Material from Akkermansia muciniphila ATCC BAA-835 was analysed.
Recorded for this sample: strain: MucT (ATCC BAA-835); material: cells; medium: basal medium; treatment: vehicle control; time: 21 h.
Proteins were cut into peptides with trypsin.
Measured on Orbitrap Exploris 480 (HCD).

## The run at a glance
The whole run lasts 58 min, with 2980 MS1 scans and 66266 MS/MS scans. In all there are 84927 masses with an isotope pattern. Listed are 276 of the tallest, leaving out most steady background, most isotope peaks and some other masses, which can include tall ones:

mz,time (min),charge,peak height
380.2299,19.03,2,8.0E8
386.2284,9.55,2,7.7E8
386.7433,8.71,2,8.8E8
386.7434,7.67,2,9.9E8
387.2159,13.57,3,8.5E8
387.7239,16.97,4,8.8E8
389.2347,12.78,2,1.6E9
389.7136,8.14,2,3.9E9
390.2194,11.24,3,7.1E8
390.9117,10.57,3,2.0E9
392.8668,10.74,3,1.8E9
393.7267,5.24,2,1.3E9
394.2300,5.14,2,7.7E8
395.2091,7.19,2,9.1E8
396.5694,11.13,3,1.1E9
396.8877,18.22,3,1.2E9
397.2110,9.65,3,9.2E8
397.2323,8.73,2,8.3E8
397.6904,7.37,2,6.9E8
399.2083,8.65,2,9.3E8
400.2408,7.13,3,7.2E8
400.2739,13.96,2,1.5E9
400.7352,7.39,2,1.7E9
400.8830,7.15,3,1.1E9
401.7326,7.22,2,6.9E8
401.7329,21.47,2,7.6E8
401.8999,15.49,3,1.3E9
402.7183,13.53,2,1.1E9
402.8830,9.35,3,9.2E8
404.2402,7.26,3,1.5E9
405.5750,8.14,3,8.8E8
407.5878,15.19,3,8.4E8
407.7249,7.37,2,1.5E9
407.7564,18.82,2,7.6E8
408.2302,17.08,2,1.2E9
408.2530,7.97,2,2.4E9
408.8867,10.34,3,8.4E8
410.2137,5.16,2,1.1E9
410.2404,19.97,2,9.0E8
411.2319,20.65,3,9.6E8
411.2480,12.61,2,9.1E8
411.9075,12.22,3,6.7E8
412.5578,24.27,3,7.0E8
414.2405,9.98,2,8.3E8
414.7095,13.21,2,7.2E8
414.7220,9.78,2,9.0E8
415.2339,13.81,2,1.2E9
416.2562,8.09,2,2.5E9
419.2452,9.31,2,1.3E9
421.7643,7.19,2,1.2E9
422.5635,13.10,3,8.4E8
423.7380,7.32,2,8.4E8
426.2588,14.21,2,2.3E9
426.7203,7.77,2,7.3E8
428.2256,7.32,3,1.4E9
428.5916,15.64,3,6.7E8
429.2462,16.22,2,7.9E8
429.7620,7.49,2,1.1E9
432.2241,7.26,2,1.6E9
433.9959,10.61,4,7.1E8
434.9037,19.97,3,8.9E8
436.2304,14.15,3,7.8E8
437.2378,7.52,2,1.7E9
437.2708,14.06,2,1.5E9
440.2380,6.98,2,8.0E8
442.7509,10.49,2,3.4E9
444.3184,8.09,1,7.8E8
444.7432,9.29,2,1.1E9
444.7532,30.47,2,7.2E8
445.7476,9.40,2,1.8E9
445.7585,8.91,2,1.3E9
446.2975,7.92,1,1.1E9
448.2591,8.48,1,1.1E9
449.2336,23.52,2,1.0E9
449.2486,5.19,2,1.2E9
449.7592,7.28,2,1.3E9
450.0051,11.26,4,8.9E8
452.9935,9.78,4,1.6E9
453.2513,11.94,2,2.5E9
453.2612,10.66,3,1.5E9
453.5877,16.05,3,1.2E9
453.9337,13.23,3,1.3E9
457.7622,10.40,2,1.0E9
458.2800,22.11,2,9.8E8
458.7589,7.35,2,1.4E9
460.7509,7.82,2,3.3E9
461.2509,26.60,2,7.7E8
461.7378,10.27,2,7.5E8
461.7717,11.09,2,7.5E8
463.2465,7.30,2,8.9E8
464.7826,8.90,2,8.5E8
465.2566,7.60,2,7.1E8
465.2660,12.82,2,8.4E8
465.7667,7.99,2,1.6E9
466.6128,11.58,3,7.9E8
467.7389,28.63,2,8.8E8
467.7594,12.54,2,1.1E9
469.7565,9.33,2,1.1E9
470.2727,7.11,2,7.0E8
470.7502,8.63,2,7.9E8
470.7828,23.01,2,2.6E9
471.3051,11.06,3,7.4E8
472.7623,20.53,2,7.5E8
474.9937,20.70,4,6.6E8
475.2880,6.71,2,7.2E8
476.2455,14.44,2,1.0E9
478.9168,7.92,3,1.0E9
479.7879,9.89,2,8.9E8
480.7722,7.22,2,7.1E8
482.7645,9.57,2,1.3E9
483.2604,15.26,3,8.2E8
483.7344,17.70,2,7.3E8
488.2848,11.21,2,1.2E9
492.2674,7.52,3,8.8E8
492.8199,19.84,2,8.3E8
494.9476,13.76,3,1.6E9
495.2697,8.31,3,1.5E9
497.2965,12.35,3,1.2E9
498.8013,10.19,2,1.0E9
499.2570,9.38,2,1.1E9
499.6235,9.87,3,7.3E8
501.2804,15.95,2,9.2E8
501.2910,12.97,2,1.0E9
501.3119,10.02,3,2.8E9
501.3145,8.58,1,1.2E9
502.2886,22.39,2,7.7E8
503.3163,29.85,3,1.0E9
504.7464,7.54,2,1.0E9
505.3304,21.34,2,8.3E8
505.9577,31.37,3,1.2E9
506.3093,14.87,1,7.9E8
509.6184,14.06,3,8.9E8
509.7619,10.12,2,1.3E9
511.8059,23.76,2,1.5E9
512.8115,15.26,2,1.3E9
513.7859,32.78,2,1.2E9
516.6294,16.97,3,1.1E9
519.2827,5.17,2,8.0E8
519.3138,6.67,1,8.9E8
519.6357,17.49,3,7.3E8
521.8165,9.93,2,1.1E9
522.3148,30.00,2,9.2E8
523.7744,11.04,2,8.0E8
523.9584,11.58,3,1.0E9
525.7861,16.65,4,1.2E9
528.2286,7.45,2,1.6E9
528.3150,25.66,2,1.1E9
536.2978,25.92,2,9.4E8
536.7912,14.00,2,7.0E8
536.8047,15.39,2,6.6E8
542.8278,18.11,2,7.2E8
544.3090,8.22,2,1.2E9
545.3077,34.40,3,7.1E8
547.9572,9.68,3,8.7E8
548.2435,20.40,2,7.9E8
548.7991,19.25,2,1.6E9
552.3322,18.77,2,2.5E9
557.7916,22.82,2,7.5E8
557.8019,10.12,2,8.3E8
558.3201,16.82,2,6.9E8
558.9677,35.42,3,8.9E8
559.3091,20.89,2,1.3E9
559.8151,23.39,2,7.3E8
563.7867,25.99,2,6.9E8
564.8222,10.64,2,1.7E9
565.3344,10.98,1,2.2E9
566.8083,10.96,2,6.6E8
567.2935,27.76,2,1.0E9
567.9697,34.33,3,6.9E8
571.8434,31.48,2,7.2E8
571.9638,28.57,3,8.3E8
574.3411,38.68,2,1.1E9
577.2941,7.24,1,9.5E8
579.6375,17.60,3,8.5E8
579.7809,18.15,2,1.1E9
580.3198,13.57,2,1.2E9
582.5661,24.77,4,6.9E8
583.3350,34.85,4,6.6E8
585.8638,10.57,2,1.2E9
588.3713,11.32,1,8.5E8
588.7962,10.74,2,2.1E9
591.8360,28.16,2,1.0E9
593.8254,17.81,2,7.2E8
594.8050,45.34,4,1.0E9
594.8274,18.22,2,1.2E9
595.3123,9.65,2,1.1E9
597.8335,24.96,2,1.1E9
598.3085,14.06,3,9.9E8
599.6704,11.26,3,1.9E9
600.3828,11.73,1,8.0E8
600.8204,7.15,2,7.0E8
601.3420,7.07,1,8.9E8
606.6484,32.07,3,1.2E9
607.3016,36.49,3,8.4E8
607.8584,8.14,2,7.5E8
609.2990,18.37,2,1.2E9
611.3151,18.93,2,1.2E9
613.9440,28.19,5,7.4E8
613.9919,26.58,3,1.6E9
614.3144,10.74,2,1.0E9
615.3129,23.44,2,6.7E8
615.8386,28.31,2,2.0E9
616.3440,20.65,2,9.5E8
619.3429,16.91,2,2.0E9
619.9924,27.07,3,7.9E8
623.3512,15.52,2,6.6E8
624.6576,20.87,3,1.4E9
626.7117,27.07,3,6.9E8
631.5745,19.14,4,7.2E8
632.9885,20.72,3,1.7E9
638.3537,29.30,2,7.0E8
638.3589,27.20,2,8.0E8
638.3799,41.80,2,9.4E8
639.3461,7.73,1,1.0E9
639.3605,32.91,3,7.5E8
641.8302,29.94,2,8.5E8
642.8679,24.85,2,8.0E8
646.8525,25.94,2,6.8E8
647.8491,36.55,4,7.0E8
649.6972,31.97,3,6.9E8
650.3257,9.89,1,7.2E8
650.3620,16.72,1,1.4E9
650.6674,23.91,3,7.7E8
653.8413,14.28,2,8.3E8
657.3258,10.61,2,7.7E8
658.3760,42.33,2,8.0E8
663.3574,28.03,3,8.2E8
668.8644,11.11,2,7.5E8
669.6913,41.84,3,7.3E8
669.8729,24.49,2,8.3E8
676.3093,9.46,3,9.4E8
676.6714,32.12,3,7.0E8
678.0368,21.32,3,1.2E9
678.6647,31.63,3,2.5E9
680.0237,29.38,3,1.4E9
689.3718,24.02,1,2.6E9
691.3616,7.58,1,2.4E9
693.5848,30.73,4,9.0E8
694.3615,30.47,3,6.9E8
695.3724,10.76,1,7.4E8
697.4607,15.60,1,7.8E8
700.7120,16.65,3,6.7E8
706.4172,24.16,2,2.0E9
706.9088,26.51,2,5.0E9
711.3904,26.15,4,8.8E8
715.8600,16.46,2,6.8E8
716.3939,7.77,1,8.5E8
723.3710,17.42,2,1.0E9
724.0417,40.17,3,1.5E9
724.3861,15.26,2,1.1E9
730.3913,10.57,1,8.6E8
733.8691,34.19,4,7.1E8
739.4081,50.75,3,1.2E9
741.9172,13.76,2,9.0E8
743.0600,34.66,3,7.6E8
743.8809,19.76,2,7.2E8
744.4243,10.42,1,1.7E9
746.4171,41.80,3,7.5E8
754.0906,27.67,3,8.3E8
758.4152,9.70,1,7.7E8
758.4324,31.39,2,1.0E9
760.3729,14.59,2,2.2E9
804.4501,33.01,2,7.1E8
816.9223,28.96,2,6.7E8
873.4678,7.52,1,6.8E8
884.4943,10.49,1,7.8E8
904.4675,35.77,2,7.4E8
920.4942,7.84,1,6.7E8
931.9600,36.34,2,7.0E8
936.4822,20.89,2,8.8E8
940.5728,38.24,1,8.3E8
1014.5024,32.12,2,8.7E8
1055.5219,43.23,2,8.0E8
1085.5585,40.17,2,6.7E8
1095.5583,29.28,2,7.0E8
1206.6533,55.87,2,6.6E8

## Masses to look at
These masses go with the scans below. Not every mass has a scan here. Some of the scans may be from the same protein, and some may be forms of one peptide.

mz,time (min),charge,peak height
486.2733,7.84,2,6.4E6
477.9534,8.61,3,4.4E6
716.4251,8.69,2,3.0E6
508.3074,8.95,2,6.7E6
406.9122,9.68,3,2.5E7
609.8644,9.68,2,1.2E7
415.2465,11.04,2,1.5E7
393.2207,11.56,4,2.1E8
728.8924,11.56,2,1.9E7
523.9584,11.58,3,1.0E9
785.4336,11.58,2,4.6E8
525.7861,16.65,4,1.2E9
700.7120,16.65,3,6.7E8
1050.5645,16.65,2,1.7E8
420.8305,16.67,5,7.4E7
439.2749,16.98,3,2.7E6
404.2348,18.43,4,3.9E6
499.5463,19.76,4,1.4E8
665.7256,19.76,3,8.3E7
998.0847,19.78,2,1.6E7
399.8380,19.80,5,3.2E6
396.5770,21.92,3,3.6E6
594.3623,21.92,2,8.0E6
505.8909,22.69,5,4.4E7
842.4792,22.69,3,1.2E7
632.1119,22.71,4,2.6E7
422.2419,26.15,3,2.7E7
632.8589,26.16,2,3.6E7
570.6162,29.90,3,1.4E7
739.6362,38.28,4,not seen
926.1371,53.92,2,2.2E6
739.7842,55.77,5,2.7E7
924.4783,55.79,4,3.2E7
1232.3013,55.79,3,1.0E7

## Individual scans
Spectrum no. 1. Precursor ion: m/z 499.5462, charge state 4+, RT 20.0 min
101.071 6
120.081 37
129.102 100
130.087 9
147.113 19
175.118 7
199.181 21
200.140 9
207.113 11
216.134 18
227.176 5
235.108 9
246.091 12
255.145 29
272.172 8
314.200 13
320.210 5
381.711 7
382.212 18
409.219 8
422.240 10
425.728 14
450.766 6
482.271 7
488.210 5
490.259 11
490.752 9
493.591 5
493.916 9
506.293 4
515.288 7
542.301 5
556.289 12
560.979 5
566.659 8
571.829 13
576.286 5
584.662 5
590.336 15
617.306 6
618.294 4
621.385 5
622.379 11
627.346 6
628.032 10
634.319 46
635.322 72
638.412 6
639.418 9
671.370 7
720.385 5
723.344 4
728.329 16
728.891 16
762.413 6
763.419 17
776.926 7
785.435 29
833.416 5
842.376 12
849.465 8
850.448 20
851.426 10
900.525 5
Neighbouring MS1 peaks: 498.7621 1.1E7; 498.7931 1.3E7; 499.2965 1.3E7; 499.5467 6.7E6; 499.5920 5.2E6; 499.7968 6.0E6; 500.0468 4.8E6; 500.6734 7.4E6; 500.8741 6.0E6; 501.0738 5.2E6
Annotation:
y1	147.11
y8	900.53
y8++	450.77
y9++	515.29
y10++	571.83
y13++	728.89
y14++	785.44
y15+++	566.66
y16+++	590.34
y17+++	628.03
b2	227.18
y1-H2O	129.10
y1-NH3	130.09
y11-NH3++	627.35
y14-NH3++	776.93
a2	199.18
immonium Q	101.07
Interpretation: LLAKIDAQLESGDRKPIK [almost certain]
Further peaks fit a co-eluting peptide: RKQELNGDFFSR (3+, m/z 499.59): y1 175.12, y3 409.22, b4 542.30, y4 556.29, y7 842.38

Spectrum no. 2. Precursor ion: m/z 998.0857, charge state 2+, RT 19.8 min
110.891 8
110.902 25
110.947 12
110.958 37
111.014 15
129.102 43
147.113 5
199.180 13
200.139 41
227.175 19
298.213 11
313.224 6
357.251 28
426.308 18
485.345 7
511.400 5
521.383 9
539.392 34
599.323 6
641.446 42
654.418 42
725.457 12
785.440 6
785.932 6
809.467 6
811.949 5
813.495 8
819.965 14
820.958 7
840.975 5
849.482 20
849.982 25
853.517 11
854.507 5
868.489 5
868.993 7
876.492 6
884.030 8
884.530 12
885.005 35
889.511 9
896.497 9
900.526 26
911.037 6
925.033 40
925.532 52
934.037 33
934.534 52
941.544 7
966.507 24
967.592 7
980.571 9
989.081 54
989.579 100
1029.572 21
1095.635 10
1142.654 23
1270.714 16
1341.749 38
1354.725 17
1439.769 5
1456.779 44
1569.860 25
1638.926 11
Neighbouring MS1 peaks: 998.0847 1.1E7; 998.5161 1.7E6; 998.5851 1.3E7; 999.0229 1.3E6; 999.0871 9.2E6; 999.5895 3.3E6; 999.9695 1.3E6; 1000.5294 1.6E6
The same neutral mass as scan 1, in a different charge state and at about the same time. Recurring here: that scan's b2, y1, y8 and y14++.
Annotation:
y1	147.11
y3	357.25
y4	485.35
y5	641.45
y7	813.50
y8	900.53
y9	1029.57
y10	1142.65
y11	1270.71
y12	1341.75
y13	1456.78
y14	1569.86
y14++	785.44
y15++	849.48
y16++	885.01
y17++	941.54
b2	227.18
b3	298.21
b4	426.31
b5	539.39
b6	654.42
b7	725.46
b8	853.52
b10	1095.64
b13	1354.73
b15	1638.93
b15++	819.97
b16++	868.49
b17++	925.03
y1-H2O	129.10
y15-NH3++	840.98
y16-NH3++	876.49
b5-H2O	521.38
a2	199.18
a5	511.40
p-H2O++	989.08
p-NH3++	989.58
int AK	200.14
int LAK	313.22
y15++ iso1	849.98
b16++ iso1	868.99
b17++ iso1	925.53
Interpretation: LLAKIDAQLESGDRKPIK [almost certain]

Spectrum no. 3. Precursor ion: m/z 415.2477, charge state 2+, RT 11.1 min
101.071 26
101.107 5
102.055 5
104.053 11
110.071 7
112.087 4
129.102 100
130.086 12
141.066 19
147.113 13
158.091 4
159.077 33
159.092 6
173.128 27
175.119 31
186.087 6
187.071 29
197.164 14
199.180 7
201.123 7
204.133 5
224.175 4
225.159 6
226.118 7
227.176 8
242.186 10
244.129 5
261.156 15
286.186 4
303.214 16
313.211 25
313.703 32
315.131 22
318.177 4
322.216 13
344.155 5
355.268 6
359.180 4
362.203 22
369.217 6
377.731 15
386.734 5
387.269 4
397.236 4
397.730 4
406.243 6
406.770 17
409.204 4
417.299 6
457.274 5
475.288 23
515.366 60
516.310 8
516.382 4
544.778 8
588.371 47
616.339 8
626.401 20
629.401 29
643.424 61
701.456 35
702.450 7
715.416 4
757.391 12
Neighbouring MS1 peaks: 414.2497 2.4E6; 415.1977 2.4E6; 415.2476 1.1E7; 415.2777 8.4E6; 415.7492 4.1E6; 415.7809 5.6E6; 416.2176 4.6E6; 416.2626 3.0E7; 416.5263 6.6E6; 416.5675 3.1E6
Annotation: -
Interpretation: unidentified
Part of the spectrum fits: KLILTNK (2+, m/z 415.28): y1 147.11, b2 242.19, y2 261.16, b3 355.27, y3 362.20, y4 475.29, y5 588.37, y6 701.46

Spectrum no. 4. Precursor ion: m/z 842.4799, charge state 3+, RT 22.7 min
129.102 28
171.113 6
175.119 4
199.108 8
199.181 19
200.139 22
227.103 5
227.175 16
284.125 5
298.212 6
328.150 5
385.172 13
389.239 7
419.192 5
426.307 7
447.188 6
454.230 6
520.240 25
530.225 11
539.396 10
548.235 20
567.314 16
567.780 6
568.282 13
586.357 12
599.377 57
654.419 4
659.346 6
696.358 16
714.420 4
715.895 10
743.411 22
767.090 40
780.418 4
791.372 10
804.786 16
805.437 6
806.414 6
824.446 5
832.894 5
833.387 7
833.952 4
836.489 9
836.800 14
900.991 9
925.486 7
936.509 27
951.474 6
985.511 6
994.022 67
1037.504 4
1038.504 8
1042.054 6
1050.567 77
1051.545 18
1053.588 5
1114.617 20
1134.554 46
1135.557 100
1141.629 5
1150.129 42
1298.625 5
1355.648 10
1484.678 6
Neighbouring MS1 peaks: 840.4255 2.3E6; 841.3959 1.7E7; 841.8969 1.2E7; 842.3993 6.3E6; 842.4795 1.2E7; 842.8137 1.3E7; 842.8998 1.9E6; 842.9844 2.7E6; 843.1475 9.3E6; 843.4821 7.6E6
Relative to scan 2, the neutral mass is about 530.26 Da heavier. Shared peaks include that scan's b2, b3, b4, b5 and b6. Shifted by that mass, divided by the ion's charge: scan 2's y14++ to 1050.57 (y18++ here), y15++ to 1114.62 (y19++ here), y16++ to 1150.13 (y20++ here).
Annotation:
y1	175.12
y9++	586.36
y12++	715.90
y13++	780.42
y15++	900.99
y16++	936.51
y17++	994.02
y18++	1050.57
y19++	1114.62
y19+++	743.41
y20++	1150.13
y20+++	767.09
y21+++	804.79
b2	227.18
b3	298.21
b4	426.31
b5	539.40
b6	654.42
y17-NH3++	985.51
y18-NH3++	1042.05
a2	199.18
p-NH3+++	836.80
Interpretation: LLAKIDAQLESGDRKPIKTWSR [highly likely]
Further peaks fit a co-eluting peptide: TPEGYPSGSFGPTTAGR (2+, m/z 841.40): b2 199.11, b3 328.15, b4 385.17, b5 548.24, y7 659.35, y8 806.41, y11 1037.50, y12 1134.55

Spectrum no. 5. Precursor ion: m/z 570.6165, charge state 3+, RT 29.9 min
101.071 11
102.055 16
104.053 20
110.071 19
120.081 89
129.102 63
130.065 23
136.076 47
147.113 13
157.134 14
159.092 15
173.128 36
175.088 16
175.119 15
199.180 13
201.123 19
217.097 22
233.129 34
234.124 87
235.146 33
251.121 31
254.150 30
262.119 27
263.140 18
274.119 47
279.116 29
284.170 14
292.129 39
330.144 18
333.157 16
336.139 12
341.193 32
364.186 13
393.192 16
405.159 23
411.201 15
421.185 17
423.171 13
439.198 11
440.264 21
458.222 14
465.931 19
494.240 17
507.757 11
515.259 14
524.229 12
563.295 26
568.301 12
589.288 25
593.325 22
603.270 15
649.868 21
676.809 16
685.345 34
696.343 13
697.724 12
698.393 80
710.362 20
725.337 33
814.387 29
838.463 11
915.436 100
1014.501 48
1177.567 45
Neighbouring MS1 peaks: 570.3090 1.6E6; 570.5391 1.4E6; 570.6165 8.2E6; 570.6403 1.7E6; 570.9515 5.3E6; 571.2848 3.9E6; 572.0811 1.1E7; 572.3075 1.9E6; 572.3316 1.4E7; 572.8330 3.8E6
Annotation:
y1	147.11
y2	284.17
y3	341.19
y4	440.26
y6	685.35
y7	814.39
y8	915.44
y8++	458.22
y9	1014.50
y9++	507.76
y10	1177.57
y10++	589.29
b2	262.12
b3	333.16
b6	696.34
y1-H2O	129.10
b5-H2O	515.26
a2	234.12
int TV-CO	173.13
int TV	201.12
int VY-CO	235.15
int VY	263.14
int TVY	364.19
immonium E	102.06
immonium M	104.05
immonium H	110.07
immonium F	120.08
immonium Y	136.08
Interpretation: NFATVYVTENMVGHK [almost certain]

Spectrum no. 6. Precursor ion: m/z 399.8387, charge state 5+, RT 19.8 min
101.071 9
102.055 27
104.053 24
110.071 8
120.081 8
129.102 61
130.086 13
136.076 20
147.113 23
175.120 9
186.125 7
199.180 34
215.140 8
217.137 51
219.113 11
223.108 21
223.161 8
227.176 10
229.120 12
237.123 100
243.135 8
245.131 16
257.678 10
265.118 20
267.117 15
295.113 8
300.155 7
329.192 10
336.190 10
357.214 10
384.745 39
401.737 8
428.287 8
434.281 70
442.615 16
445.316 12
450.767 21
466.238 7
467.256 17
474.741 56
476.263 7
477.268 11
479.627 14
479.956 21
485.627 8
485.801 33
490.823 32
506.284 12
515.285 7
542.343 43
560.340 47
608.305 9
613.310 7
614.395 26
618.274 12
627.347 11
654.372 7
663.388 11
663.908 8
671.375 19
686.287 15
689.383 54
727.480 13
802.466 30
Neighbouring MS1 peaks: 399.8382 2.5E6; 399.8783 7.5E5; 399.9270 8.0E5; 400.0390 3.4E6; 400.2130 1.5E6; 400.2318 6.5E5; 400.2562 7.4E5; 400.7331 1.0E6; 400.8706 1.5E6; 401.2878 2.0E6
The same neutral mass as scan 1, in a different charge state and at about the same time. Recurring here: that scan's b2, y1, y8++ and y9++.
Annotation:
y1	147.11
y8++	450.77
y9++	515.29
y12++	671.38
b2	227.18
y1-H2O	129.10
y1-NH3	130.09
y9-H2O++	506.28
y11-NH3++	627.35
a2	199.18
immonium Q	101.07
immonium E	102.06
Interpretation: LLAKIDAQLESGDRKPIK [highly likely]

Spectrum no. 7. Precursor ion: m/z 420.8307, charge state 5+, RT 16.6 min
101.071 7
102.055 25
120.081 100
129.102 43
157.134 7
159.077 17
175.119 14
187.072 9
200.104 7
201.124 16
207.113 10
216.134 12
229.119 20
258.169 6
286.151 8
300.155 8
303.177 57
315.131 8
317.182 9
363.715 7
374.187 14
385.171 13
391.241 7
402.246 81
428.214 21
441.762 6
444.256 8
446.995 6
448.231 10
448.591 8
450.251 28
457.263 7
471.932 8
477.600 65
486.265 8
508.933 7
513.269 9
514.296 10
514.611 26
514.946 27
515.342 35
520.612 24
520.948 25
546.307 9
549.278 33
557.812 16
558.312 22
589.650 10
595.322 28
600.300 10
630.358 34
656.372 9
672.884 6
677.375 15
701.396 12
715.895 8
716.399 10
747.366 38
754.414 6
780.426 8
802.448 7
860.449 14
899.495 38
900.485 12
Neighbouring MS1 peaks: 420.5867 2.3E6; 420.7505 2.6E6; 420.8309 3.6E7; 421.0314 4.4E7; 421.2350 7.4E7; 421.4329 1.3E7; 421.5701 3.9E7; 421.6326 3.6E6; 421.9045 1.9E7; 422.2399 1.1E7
Against scan 4, this peptide measures about 425.30 Da lighter. Recurring here: scan 4's y1, y12++ and y13++. Moved by the same mass: scan 4's b6 to 229.12 (b2 here).
Annotation:
y1	175.12
y3	448.23
y4	549.28
y5	677.38
y7++	444.26
y9+++	391.24
y11+++	448.59
y12++	715.90
y12+++	477.60
y13++	780.43
y13+++	520.61
y14+++	558.31
b2	229.12
b3	300.16
b4	428.21
a2	201.12
int DAQ	315.13
immonium Q	101.07
immonium E	102.06
y13+++ iso1	520.95
y12++ iso1	716.40
Interpretation: IDAQLESGDRKPIKTWSR [almost certain]
Further peaks fit a co-eluting peptide: FSKPTADLVQR (3+, m/z 421.24): y2 303.18, y3 402.25, y5 630.36, y6 701.40, b7 747.37, y7 802.45, b8 860.45, y8 899.50

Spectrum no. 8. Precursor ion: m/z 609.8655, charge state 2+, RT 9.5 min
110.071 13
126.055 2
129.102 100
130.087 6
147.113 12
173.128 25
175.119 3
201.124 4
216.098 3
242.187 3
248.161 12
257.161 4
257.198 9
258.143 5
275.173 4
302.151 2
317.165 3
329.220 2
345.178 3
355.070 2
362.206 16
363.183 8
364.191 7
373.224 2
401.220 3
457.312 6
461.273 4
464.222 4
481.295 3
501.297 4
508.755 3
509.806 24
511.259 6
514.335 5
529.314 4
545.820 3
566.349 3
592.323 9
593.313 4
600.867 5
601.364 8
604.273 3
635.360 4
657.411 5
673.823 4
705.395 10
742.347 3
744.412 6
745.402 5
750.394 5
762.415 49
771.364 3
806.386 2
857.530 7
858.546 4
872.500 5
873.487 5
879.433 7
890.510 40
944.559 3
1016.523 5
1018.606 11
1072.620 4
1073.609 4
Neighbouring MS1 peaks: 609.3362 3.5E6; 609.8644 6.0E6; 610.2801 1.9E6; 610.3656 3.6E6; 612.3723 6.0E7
Annotation:
y1	147.11
y2	275.17
y3	362.21
y4	461.27
y6	705.40
y7	762.42
y8	890.51
y9	1018.61
y9++	509.81
y10++	566.35
b2	201.12
b3	329.22
b4	457.31
b5	514.34
b8	857.53
b9	944.56
b10	1072.62
y1-H2O	129.10
y1-NH3	130.09
y2-H2O	257.16
y2-NH3	258.14
y3-NH3	345.18
y7-H2O	744.41
y8-H2O	872.50
y8-NH3	873.49
y9-NH3++	501.30
a2	173.13
p-H2O++	600.87
int SQ	216.10
int LK	242.19
int KK	257.20
int GPF	302.15
int GPFV	401.22
Interpretation: SLKKGPFVSQK [almost certain]

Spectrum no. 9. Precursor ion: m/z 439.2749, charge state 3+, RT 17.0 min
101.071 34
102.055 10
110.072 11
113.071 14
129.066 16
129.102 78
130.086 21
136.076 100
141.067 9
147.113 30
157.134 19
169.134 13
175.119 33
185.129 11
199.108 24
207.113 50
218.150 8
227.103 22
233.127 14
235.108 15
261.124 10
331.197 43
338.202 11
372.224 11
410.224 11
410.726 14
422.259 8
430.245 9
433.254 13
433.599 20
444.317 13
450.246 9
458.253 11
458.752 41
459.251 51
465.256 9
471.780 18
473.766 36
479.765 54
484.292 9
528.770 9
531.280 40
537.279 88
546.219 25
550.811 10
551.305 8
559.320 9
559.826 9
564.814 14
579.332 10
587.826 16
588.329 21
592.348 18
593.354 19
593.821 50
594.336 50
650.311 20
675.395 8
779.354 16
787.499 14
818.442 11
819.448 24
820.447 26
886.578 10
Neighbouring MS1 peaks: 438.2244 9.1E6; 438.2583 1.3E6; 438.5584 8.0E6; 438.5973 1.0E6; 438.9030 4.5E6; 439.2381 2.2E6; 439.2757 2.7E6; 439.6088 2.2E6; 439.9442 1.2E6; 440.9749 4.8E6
Annotation:
y1	147.11
y2	218.15
y4	444.32
y7	787.50
y8	886.58
b4	430.25
y1-H2O	129.10
y1-NH3	130.09
b4-NH3++	207.11
b9-H2O++	484.29
p-NH3+++	433.60
immonium Q	101.07
Interpretation: KGPFVSQKLLAK [highly likely]

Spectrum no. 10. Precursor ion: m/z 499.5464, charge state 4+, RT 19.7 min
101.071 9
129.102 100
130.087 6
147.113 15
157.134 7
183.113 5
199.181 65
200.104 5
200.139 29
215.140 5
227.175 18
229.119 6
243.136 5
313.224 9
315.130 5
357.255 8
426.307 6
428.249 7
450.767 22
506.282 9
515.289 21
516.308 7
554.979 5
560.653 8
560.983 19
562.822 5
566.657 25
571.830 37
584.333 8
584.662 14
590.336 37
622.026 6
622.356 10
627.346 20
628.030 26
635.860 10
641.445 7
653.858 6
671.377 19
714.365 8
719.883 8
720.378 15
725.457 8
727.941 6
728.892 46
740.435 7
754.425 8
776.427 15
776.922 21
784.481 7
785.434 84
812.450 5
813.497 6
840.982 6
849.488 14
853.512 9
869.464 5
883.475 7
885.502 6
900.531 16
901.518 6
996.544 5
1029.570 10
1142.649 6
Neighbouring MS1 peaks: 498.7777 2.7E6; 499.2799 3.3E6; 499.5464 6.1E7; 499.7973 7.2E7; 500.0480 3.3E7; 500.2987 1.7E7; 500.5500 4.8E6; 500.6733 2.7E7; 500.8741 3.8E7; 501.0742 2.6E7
Same neutral mass as scan 2, at another charge and at about the same time. The peaks in common include scan 2's y1, y5, y7, y8, y9, y10, y14++ and y15++.
Annotation:
y1	147.11
y5	641.45
y7	813.50
y8	900.53
y8++	450.77
y9	1029.57
y9++	515.29
y10	1142.65
y10++	571.83
y11++	635.86
y12++	671.38
y13++	728.89
y14++	785.43
y15++	849.49
y15+++	566.66
y16+++	590.34
y17+++	628.03
b2	227.18
b4	426.31
b7	725.46
b8	853.51
y1-H2O	129.10
y1-NH3	130.09
y9-H2O++	506.28
y10-H2O++	562.82
y11-NH3++	627.35
y13-H2O++	719.88
y13-NH3++	720.38
y14-H2O++	776.43
y14-NH3++	776.92
a2	199.18
int AQ	200.10
int AK	200.14
int LE-CO	215.14
int ID	229.12
int LE	243.14
int LAK	313.22
int DAQ	315.13
int AKID	428.25
immonium Q	101.07
Interpretation: LLAKIDAQLESGDRKPIK [almost certain]

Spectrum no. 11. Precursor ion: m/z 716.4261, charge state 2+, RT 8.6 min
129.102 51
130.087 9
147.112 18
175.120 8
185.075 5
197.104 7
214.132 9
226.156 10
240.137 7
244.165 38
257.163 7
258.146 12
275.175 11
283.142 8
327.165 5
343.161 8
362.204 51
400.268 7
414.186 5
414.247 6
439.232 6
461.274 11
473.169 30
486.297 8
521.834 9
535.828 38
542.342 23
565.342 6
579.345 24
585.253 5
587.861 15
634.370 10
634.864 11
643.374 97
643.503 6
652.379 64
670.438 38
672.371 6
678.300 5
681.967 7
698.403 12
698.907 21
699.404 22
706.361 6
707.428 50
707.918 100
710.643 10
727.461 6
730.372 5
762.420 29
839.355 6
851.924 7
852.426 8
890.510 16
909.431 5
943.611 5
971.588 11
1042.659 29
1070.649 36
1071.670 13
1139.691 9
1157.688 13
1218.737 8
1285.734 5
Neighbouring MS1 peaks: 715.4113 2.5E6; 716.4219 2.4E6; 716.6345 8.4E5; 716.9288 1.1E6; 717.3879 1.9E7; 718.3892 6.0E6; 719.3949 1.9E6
Compared with scan 8, the neutral mass is about 213.12 Da heavier. Recurring here: that scan's y1, y2, y3, y4, y7 and y8. Moved by the same mass: that scan's b2 to 414.25 (b4 here), b3 to 542.34 (b5 here), b4 to 670.44 (b6 here), b5 to 727.46 (b7 here), b8 to 1070.65 (b10 here).
Annotation:
y1	147.11
y2	275.18
y3	362.20
y4	461.27
y7	762.42
y8	890.51
y11	1218.74
b2	214.13
b4	414.25
b5	542.34
b6	670.44
b7	727.46
b9	971.59
b9++	486.30
b10	1070.65
b10++	535.83
b11	1157.69
b11++	579.35
b12	1285.73
b12++	643.37
y1-H2O	129.10
y1-NH3	130.09
y2-H2O	257.16
y2-NH3	258.15
b2-NH3	197.10
b12-H2O++	634.37
b12-NH3++	634.86
a10	1042.66
p-H2O++	707.43
p-NH3++	707.92
Interpretation: GRSLKKGPFVSQK [almost certain]

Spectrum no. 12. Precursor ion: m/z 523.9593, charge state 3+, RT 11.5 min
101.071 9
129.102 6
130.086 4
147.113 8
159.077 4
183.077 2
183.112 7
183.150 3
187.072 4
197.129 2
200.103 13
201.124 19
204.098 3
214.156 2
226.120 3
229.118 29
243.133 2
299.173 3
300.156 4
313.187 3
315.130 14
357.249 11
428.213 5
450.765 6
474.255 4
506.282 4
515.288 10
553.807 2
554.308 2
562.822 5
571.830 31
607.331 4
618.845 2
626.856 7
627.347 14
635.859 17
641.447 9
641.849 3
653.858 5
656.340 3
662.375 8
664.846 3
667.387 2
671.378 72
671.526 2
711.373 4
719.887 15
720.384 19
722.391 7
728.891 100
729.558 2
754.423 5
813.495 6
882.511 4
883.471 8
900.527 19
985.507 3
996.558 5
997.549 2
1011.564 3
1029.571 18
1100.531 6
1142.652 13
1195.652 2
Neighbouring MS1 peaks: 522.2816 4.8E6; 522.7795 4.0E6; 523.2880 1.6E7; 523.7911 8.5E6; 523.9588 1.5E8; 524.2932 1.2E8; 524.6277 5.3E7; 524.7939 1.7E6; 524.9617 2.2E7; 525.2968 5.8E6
Compared with scan 1, this peptide measures about 425.30 Da lighter. Shared peaks include scan 1's y1, y8, y8++, y9++, y10++ and y13++.
Annotation:
y1	147.11
y3	357.25
y5	641.45
y7	813.50
y8	900.53
y8++	450.77
y9	1029.57
y9++	515.29
y10	1142.65
y10++	571.83
y11++	635.86
y12++	671.38
y13++	728.89
b2	229.12
b3	300.16
b4	428.21
y1-H2O	129.10
y1-NH3	130.09
y8-H2O	882.51
y9-H2O	1011.56
y9-H2O++	506.28
y10-H2O++	562.82
y11-H2O++	626.86
y11-NH3++	627.35
y12-H2O++	662.38
y13-H2O++	719.89
y13-NH3++	720.38
a2	201.12
int DA-CO	159.08
int DA	187.07
int AQ	200.10
int LE	243.13
int AQL	313.19
int DAQ	315.13
immonium Q	101.07
Interpretation: IDAQLESGDRKPIK [almost certain]

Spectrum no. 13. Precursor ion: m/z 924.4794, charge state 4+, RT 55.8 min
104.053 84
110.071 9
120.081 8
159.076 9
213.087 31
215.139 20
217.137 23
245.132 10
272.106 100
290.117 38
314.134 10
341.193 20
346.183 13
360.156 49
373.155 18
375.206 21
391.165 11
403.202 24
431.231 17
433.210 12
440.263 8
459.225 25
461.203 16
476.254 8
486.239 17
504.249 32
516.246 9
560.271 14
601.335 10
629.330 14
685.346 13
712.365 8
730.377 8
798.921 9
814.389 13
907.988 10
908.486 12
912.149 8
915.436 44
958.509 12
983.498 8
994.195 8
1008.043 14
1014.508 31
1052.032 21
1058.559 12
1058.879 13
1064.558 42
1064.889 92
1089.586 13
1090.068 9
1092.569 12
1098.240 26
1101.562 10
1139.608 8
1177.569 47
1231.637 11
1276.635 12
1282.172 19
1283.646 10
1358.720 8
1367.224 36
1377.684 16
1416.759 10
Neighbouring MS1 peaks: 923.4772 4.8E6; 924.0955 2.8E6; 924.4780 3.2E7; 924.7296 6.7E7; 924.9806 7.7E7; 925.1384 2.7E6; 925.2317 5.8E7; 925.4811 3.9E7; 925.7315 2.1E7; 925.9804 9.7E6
Against scan 5, the neutral mass is about 1985.06 Da heavier. The peaks in common include scan 5's y3, y4, y6, y7, y8, y9 and y10.
Annotation:
y3	341.19
y4	440.26
y6	685.35
y7	814.39
y8	915.44
y9	1014.51
y10	1177.57
y11	1276.64
y12	1377.68
y18++	983.50
y19++	1052.03
y20++	1101.56
y22++	1231.64
y23++	1282.17
y25++	1367.22
y26++	1416.76
y29+++	1064.56
y30+++	1098.24
b2	159.08
b3	290.12
b4	403.20
b5	504.25
b3-H2O	272.11
b5-H2O	486.24
a4	375.21
a5	476.25
int PD	213.09
int IT	215.14
int MI-CO	217.14
int MI	245.13
int TPD	314.13
int PDF	360.16
int SMIT	433.21
int PDFV	459.23
int TPDF	461.20
int PDFVG	516.25
int PDFVGL	629.33
immonium M	104.05
immonium H	110.07
immonium F	120.08
y29+++ iso1	1064.89
Interpretation: ASMITPDFVGLTFLVHAGKNFATVYVTENMVGHK [almost certain]

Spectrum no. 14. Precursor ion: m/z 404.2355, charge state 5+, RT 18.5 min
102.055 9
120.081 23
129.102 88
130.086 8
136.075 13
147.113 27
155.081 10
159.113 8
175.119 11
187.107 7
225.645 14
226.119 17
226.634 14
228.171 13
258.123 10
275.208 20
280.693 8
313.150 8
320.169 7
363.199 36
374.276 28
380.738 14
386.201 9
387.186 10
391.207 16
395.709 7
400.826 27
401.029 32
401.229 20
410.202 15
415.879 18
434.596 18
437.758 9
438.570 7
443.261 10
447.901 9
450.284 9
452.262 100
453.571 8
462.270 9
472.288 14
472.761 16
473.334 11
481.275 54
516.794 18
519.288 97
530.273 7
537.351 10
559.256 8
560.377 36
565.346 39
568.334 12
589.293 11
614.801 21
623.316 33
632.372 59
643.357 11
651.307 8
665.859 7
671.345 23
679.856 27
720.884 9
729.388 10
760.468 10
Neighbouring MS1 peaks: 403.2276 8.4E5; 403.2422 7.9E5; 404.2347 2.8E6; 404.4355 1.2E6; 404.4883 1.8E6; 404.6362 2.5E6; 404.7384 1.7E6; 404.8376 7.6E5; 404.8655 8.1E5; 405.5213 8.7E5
Annotation: -
Interpretation: no peptide assigned

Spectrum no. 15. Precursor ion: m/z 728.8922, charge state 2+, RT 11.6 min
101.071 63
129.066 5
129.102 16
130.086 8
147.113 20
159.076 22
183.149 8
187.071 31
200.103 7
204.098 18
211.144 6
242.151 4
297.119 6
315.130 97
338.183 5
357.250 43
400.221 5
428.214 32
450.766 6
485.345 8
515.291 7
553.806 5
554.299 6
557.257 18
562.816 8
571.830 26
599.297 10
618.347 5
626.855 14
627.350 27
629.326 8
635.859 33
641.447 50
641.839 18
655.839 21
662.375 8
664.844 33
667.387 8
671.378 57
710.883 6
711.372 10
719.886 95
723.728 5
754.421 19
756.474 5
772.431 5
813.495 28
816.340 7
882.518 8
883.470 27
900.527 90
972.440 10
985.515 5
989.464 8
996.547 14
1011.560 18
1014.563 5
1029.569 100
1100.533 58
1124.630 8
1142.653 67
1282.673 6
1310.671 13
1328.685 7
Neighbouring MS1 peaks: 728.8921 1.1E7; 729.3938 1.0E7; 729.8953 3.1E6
Compared with scan 12, the neutral mass is about 113.09 Da lighter. The two peak together, so the shorter may have broken off the longer in the ion source. Shared peaks include scan 12's y8, y8++, y9, y9++, y10, y10++, y11++ and y12++. Shifted by that mass: that scan's b3 to 187.07 (b2 here), b4 to 315.13 (b3 here).
Annotation:
y1	147.11
y3	357.25
y4	485.35
y5	641.45
y6	756.47
y7	813.50
y8	900.53
y8++	450.77
y9	1029.57
y9++	515.29
y10	1142.65
y10++	571.83
y11++	635.86
y12++	671.38
b2	187.07
b3	315.13
b4	428.21
b5	557.26
b8	816.34
b9	972.44
b10	1100.53
b11++	599.30
b12	1310.67
b12++	655.84
y1-H2O	129.10
y1-NH3	130.09
y8-H2O	882.52
y9-H2O	1011.56
y11-H2O++	626.86
y11-NH3++	627.35
y12-H2O++	662.38
b3-H2O	297.12
a2	159.08
a4	400.22
a12	1282.67
p-H2O++	719.89
int PI-CO	183.15
int AQ	200.10
int PI	211.14
int QL	242.15
immonium Q	101.07
Interpretation: DAQLESGDRKPIK [almost certain]

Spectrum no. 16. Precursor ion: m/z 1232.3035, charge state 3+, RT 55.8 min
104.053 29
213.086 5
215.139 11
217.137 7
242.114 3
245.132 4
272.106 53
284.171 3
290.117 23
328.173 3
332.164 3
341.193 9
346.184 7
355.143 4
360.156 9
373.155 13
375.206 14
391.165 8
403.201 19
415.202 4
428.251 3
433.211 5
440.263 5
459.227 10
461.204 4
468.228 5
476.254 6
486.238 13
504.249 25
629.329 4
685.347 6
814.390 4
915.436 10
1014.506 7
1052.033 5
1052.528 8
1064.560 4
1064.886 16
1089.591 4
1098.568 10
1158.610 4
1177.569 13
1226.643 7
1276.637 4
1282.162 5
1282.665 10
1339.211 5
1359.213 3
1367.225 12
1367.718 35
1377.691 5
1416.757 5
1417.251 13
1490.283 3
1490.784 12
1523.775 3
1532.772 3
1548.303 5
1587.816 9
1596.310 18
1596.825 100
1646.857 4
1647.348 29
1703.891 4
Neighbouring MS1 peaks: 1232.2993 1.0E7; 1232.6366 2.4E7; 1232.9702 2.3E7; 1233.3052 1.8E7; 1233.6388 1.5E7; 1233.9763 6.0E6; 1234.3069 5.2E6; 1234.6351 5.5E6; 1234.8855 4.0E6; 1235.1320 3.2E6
Same neutral mass as scan 13, in a different charge state and at about the same time. The peaks in common include scan 13's y9, y10, y11, y12, y19++, y23++, y25++ and y26++.
Annotation:
y2	284.17
y3	341.19
y4	440.26
y6	685.35
y7	814.39
y8	915.44
y9	1014.51
y10	1177.57
y11	1276.64
y12	1377.69
y19++	1052.03
y23++	1282.16
y25++	1367.23
y26++	1416.76
y27++	1490.28
y29++	1596.31
y30++	1646.86
b3	290.12
b4	403.20
b5	504.25
y29-NH3++	1587.82
b3-H2O	272.11
b5-H2O	486.24
a4	375.21
a5	476.25
int PD	213.09
int IT	215.14
int MI-CO	217.14
int MI	245.13
int SMI	332.16
int PDF	360.16
int SMIT	433.21
int PDFV	459.23
int TPDF	461.20
int PDFVGL	629.33
immonium M	104.05
y19++ iso1	1052.53
y23++ iso1	1282.67
y25++ iso1	1367.72
y26++ iso1	1417.25
Interpretation: ASMITPDFVGLTFLVHAGKNFATVYVTENMVGHK [almost certain]

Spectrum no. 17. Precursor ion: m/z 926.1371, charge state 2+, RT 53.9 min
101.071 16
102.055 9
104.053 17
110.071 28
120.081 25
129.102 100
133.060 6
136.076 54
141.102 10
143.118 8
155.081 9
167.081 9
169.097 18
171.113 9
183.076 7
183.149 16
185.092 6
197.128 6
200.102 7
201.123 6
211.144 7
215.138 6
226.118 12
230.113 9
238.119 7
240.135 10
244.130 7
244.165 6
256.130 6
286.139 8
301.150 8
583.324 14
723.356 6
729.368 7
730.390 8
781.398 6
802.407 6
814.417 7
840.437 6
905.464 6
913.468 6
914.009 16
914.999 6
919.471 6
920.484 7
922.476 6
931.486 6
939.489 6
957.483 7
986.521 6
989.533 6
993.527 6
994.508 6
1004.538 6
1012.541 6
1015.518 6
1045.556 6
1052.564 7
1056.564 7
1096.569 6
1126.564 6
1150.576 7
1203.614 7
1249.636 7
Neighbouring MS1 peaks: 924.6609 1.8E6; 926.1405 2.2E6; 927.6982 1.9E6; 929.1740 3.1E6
Annotation: -
Interpretation: no reliable match

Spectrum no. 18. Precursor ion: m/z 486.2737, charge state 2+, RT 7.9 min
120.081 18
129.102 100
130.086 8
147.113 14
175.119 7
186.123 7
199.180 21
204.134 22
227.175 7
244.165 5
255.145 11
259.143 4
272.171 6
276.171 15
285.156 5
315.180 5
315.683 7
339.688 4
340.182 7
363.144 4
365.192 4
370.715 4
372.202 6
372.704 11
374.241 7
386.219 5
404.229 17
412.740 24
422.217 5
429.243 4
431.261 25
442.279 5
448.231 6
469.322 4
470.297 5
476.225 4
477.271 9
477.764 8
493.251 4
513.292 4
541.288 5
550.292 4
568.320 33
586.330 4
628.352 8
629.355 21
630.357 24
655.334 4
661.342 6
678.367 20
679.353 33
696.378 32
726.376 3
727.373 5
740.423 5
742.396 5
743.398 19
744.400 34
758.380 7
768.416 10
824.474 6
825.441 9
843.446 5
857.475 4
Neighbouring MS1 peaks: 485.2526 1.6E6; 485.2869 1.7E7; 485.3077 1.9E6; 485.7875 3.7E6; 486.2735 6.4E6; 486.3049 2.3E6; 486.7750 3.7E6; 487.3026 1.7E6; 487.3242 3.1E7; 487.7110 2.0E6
Annotation:
y1	147.11
y2	204.13
y4	374.24
y5	431.26
y6	568.32
y7	696.38
y8	824.47
y8++	412.74
b2	276.17
b3	404.23
b4	541.29
b6	655.33
b7	768.42
b8	825.44
y1-H2O	129.10
y1-NH3	130.09
y2-H2O	186.12
y7-NH3	679.35
y7-NH3++	340.18
b2-NH3	259.14
b3-H2O	386.22
a4	513.29
a7	740.42
p-H2O++	477.27
p-NH3++	477.76
int GGIG	285.16
int HGGI	365.19
immonium F	120.08
Interpretation: FKQHGGIGK [almost certain]

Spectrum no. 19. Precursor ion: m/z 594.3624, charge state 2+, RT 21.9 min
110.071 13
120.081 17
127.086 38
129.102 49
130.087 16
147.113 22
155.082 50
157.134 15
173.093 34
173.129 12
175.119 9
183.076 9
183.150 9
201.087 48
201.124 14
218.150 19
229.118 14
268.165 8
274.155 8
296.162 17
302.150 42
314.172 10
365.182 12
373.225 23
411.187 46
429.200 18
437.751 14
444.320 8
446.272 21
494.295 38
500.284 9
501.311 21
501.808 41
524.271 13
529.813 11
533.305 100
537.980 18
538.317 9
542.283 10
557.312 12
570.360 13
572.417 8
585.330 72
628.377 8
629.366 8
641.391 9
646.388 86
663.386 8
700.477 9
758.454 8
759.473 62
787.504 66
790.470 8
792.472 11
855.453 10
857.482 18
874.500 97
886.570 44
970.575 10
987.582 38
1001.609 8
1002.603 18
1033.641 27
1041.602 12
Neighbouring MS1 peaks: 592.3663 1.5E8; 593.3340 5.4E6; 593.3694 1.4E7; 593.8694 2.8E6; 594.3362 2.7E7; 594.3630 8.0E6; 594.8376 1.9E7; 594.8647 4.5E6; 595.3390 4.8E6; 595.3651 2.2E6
Compared with scan 9, the neutral mass is about 128.09 Da lighter. Shared peaks include that scan's y1, y2, y4, y7 and y8. Moved by the same mass: scan 9's b4 to 302.15 (b3 here).
Annotation:
y1	147.11
y2	218.15
y4	444.32
y5	572.42
y6	700.48
y7	787.50
y8	886.57
y9	1033.64
b2	155.08
b3	302.15
b8	857.48
b9	970.58
b10	1041.60
y1-H2O	129.10
y1-NH3	130.09
y2-NH3	201.12
a2	127.09
a3	274.16
immonium F	120.08
Interpretation: GPFVSQKLLAK [almost certain]
Further peaks fit a co-eluting peptide: EALDLLSGNKK (2+, m/z 594.34): b2 201.09, b3 314.17, b4 429.20, y4 446.27, y5 533.31, b5 542.28, y6 646.39, y7 759.47, y8 874.50, y9 987.58

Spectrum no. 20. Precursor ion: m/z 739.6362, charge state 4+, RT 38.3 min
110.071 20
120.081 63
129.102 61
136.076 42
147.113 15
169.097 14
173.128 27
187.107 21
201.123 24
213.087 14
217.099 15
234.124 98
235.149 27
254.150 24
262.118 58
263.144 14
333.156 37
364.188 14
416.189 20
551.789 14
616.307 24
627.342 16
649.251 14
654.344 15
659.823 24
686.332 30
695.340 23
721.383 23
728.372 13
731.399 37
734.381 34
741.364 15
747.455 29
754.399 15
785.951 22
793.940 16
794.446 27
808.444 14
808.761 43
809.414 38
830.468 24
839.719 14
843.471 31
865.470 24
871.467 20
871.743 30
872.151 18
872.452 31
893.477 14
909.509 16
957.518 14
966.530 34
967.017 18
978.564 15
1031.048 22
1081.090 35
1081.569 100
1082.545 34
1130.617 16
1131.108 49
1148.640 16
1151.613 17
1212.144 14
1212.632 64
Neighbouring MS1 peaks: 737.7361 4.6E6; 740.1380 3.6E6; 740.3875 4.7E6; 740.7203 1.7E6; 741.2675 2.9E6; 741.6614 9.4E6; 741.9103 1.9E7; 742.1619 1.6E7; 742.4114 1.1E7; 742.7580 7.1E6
Compared with scan 5, the neutral mass is about 1245.69 Da heavier. Recurring here: that scan's b2, b3 and y1. Shifted by that mass, divided by the ion's charge: that scan's y9++ to 1130.62 (y20++ here), y10++ to 1212.14 (y21++ here).
Annotation:
y1	147.11
y6	747.46
y10	1151.61
y14++	793.94
y15++	843.47
y20++	1130.62
y21++	1212.14
b2	262.12
b3	333.16
y1-H2O	129.10
y17-NH3++	957.52
b4-H2O	416.19
a2	234.12
int TVY	364.19
immonium H	110.07
immonium F	120.08
immonium Y	136.08
y14++ iso1	794.45
Interpretation: NFATVYVTENMVGHKLGEFAPTRVFK [highly likely]

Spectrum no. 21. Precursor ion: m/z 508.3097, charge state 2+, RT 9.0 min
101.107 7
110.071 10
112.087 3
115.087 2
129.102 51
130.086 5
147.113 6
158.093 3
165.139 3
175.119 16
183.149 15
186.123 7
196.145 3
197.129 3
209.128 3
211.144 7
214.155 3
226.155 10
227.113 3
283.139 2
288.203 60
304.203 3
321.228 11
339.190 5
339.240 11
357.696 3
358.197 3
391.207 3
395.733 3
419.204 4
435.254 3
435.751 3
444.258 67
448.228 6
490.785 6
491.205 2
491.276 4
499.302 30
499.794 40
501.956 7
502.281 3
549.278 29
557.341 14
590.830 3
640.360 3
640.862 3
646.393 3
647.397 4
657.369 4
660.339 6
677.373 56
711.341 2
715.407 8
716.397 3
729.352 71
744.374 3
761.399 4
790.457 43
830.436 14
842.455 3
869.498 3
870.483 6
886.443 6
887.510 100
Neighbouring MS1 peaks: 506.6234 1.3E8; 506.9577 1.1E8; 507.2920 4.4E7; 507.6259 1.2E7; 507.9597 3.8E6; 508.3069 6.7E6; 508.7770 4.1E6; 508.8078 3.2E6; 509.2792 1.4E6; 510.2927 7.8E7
Compared with scan 7, the neutral mass is about 1084.51 Da lighter. Shared peaks include that scan's y1, y3, y4, y5 and y7++.
Annotation:
y1	175.12
y3	448.23
y4	549.28
y5	677.37
y5++	339.19
y6	790.46
y6++	395.73
y7	887.51
y7++	444.26
b2	226.16
b3	339.24
y1-NH3	158.09
y7-H2O	869.50
y7-NH3	870.48
y7-H2O++	435.25
b2-NH3	209.13
b3-H2O	321.23
a1	101.11
p-H2O++	499.30
p-NH3++	499.79
int PI-CO	183.15
int PI	211.14
immonium R-NH3	112.09
Interpretation: KPIKTWSR [almost certain]

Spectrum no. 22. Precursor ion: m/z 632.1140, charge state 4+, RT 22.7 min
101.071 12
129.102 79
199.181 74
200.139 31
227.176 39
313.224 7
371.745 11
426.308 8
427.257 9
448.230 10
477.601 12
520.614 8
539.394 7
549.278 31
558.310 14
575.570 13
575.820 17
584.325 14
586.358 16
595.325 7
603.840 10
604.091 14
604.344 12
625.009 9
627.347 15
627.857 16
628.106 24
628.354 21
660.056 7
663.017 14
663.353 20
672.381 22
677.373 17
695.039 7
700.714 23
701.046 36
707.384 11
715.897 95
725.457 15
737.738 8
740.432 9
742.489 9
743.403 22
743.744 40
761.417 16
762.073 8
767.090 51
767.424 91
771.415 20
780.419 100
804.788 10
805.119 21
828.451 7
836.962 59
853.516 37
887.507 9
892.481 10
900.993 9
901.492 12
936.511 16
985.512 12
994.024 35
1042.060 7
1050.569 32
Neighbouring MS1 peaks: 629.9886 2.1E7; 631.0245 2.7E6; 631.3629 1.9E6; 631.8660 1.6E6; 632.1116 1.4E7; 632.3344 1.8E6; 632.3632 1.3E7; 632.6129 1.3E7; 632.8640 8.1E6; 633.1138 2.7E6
Same neutral mass as scan 4, in a different charge state and at about the same time. The peaks in common include scan 4's y12++, y13++, y15++, y16++, y17++, y18++, y20+++ and y21+++.
Annotation:
y3	448.23
y4	549.28
y5	677.37
y7	887.51
y9++	586.36
y11++	672.38
y12++	715.90
y12+++	477.60
y13++	780.42
y13+++	520.61
y14++	836.96
y14+++	558.31
y15++	900.99
y16++	936.51
y17++	994.02
y17+++	663.02
y18++	1050.57
y18+++	700.71
y20+++	767.09
y20++++	575.57
y21+++	804.79
y21++++	603.84
b2	227.18
b4	426.31
b5	539.39
b7	725.46
b8	853.52
b8++	427.26
y12-NH3++	707.38
y13-H2O++	771.42
y14-NH3++	828.45
y15-NH3++	892.48
y17-NH3++	985.51
y18-NH3++	1042.06
a2	199.18
p-NH3++++	627.86
int AK	200.14
int LAK	313.22
immonium Q	101.07
y20++++ iso1	575.82
y21++++ iso1	604.09
y21++++ iso2	604.34
p-NH3++++ iso1	628.11
p-NH3++++ iso2	628.35
y17+++ iso1	663.35
y18+++ iso1	701.05
y20+++ iso1	767.42
y21+++ iso1	805.12
y15++ iso1	901.49
Interpretation: LLAKIDAQLESGDRKPIKTWSR [almost certain]

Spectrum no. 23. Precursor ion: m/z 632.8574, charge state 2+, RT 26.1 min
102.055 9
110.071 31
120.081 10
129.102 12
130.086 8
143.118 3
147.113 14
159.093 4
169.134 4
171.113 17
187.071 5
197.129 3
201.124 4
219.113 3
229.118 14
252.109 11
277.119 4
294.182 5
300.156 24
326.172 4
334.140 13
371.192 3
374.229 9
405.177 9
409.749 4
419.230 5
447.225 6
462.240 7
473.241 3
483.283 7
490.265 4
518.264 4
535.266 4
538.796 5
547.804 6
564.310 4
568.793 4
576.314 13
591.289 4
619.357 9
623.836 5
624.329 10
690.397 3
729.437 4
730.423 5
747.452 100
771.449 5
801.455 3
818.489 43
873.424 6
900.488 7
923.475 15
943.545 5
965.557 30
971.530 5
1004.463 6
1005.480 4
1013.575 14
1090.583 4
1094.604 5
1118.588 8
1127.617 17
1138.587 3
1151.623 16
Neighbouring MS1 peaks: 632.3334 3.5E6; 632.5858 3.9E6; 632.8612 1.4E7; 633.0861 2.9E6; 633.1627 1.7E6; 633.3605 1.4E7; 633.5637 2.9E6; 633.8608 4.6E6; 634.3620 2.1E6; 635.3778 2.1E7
Relative to scan 20, this peptide measures about 1690.82 Da lighter. Shared peaks include scan 20's y1, y6 and y10.
Annotation:
y1	147.11
y2	294.18
y6	747.45
y6++	374.23
y7	818.49
y7++	409.75
y8	965.56
y8++	483.28
y9	1094.60
y9++	547.80
y10	1151.62
y10++	576.31
b2	171.11
b3	300.16
b4	447.23
b5	518.26
b9	971.53
y1-H2O	129.10
y1-NH3	130.09
y6-H2O	729.44
y6-NH3	730.42
y7-NH3	801.46
y9-H2O++	538.80
a2	143.12
a4	419.23
a5	490.27
int GE	187.07
int FA	219.11
int EF	277.12
int GEF	334.14
int GEFA	405.18
immonium E	102.06
immonium F	120.08
Interpretation: LGEFAPTRVFK [almost certain]

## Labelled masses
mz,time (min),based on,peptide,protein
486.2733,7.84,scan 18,FKQHGGIGK,rpsS
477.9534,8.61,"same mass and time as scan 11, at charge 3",GRSLKKGPFVSQK,rpsS
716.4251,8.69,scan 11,GRSLKKGPFVSQK,rpsS
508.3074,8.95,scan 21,KPIKTWSR,rpsS
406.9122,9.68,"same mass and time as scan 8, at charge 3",SLKKGPFVSQK,rpsS
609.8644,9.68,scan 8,SLKKGPFVSQK,rpsS
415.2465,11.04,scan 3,unknown,-
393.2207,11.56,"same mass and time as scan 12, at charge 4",IDAQLESGDRKPIK,rpsS
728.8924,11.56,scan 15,DAQLESGDRKPIK,rpsS
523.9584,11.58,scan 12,IDAQLESGDRKPIK,rpsS
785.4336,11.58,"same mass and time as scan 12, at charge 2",IDAQLESGDRKPIK,rpsS
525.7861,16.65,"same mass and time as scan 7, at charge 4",IDAQLESGDRKPIKTWSR,rpsS
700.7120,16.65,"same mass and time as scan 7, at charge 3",IDAQLESGDRKPIKTWSR,rpsS
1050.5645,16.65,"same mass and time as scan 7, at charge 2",IDAQLESGDRKPIKTWSR,rpsS
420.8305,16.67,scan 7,IDAQLESGDRKPIKTWSR,rpsS
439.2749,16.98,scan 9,KGPFVSQKLLAK,rpsS
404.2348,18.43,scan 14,unknown,-
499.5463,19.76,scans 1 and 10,LLAKIDAQLESGDRKPIK,rpsS
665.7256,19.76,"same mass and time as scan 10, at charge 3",LLAKIDAQLESGDRKPIK,rpsS
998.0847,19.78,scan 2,LLAKIDAQLESGDRKPIK,rpsS
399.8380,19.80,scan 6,LLAKIDAQLESGDRKPIK,rpsS
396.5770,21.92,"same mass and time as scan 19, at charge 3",GPFVSQKLLAK,rpsS
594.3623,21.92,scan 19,GPFVSQKLLAK,rpsS
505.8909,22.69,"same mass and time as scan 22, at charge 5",LLAKIDAQLESGDRKPIKTWSR,rpsS
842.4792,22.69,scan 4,LLAKIDAQLESGDRKPIKTWSR,rpsS
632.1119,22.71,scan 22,LLAKIDAQLESGDRKPIKTWSR,rpsS
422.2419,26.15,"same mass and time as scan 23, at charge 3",LGEFAPTRVFK,rpsS
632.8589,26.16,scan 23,LGEFAPTRVFK,rpsS
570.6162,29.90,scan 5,NFATVYVTENMVGHK,rpsS
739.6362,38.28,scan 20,NFATVYVTENMVGHKLGEFAPTRVFK,rpsS
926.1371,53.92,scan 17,unknown,-
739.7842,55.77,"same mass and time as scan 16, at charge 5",ASMITPDFVGLTFLVHAGKNFATVYVTENMVGHK,rpsS
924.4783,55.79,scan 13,ASMITPDFVGLTFLVHAGKNFATVYVTENMVGHK,rpsS
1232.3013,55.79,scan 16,ASMITPDFVGLTFLVHAGKNFATVYVTENMVGHK,rpsS

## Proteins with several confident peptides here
- Scans 1, 2, 4, 5, 6, 7, 8, 9, 10, 11, 12, 13, 15, 16, 18, 19, 20, 21, 22 and 23: 15 peptides of Small ribosomal subunit protein uS19 (rpsS, B2UMT6). These scans cover residues 2-88 of its 89 residues.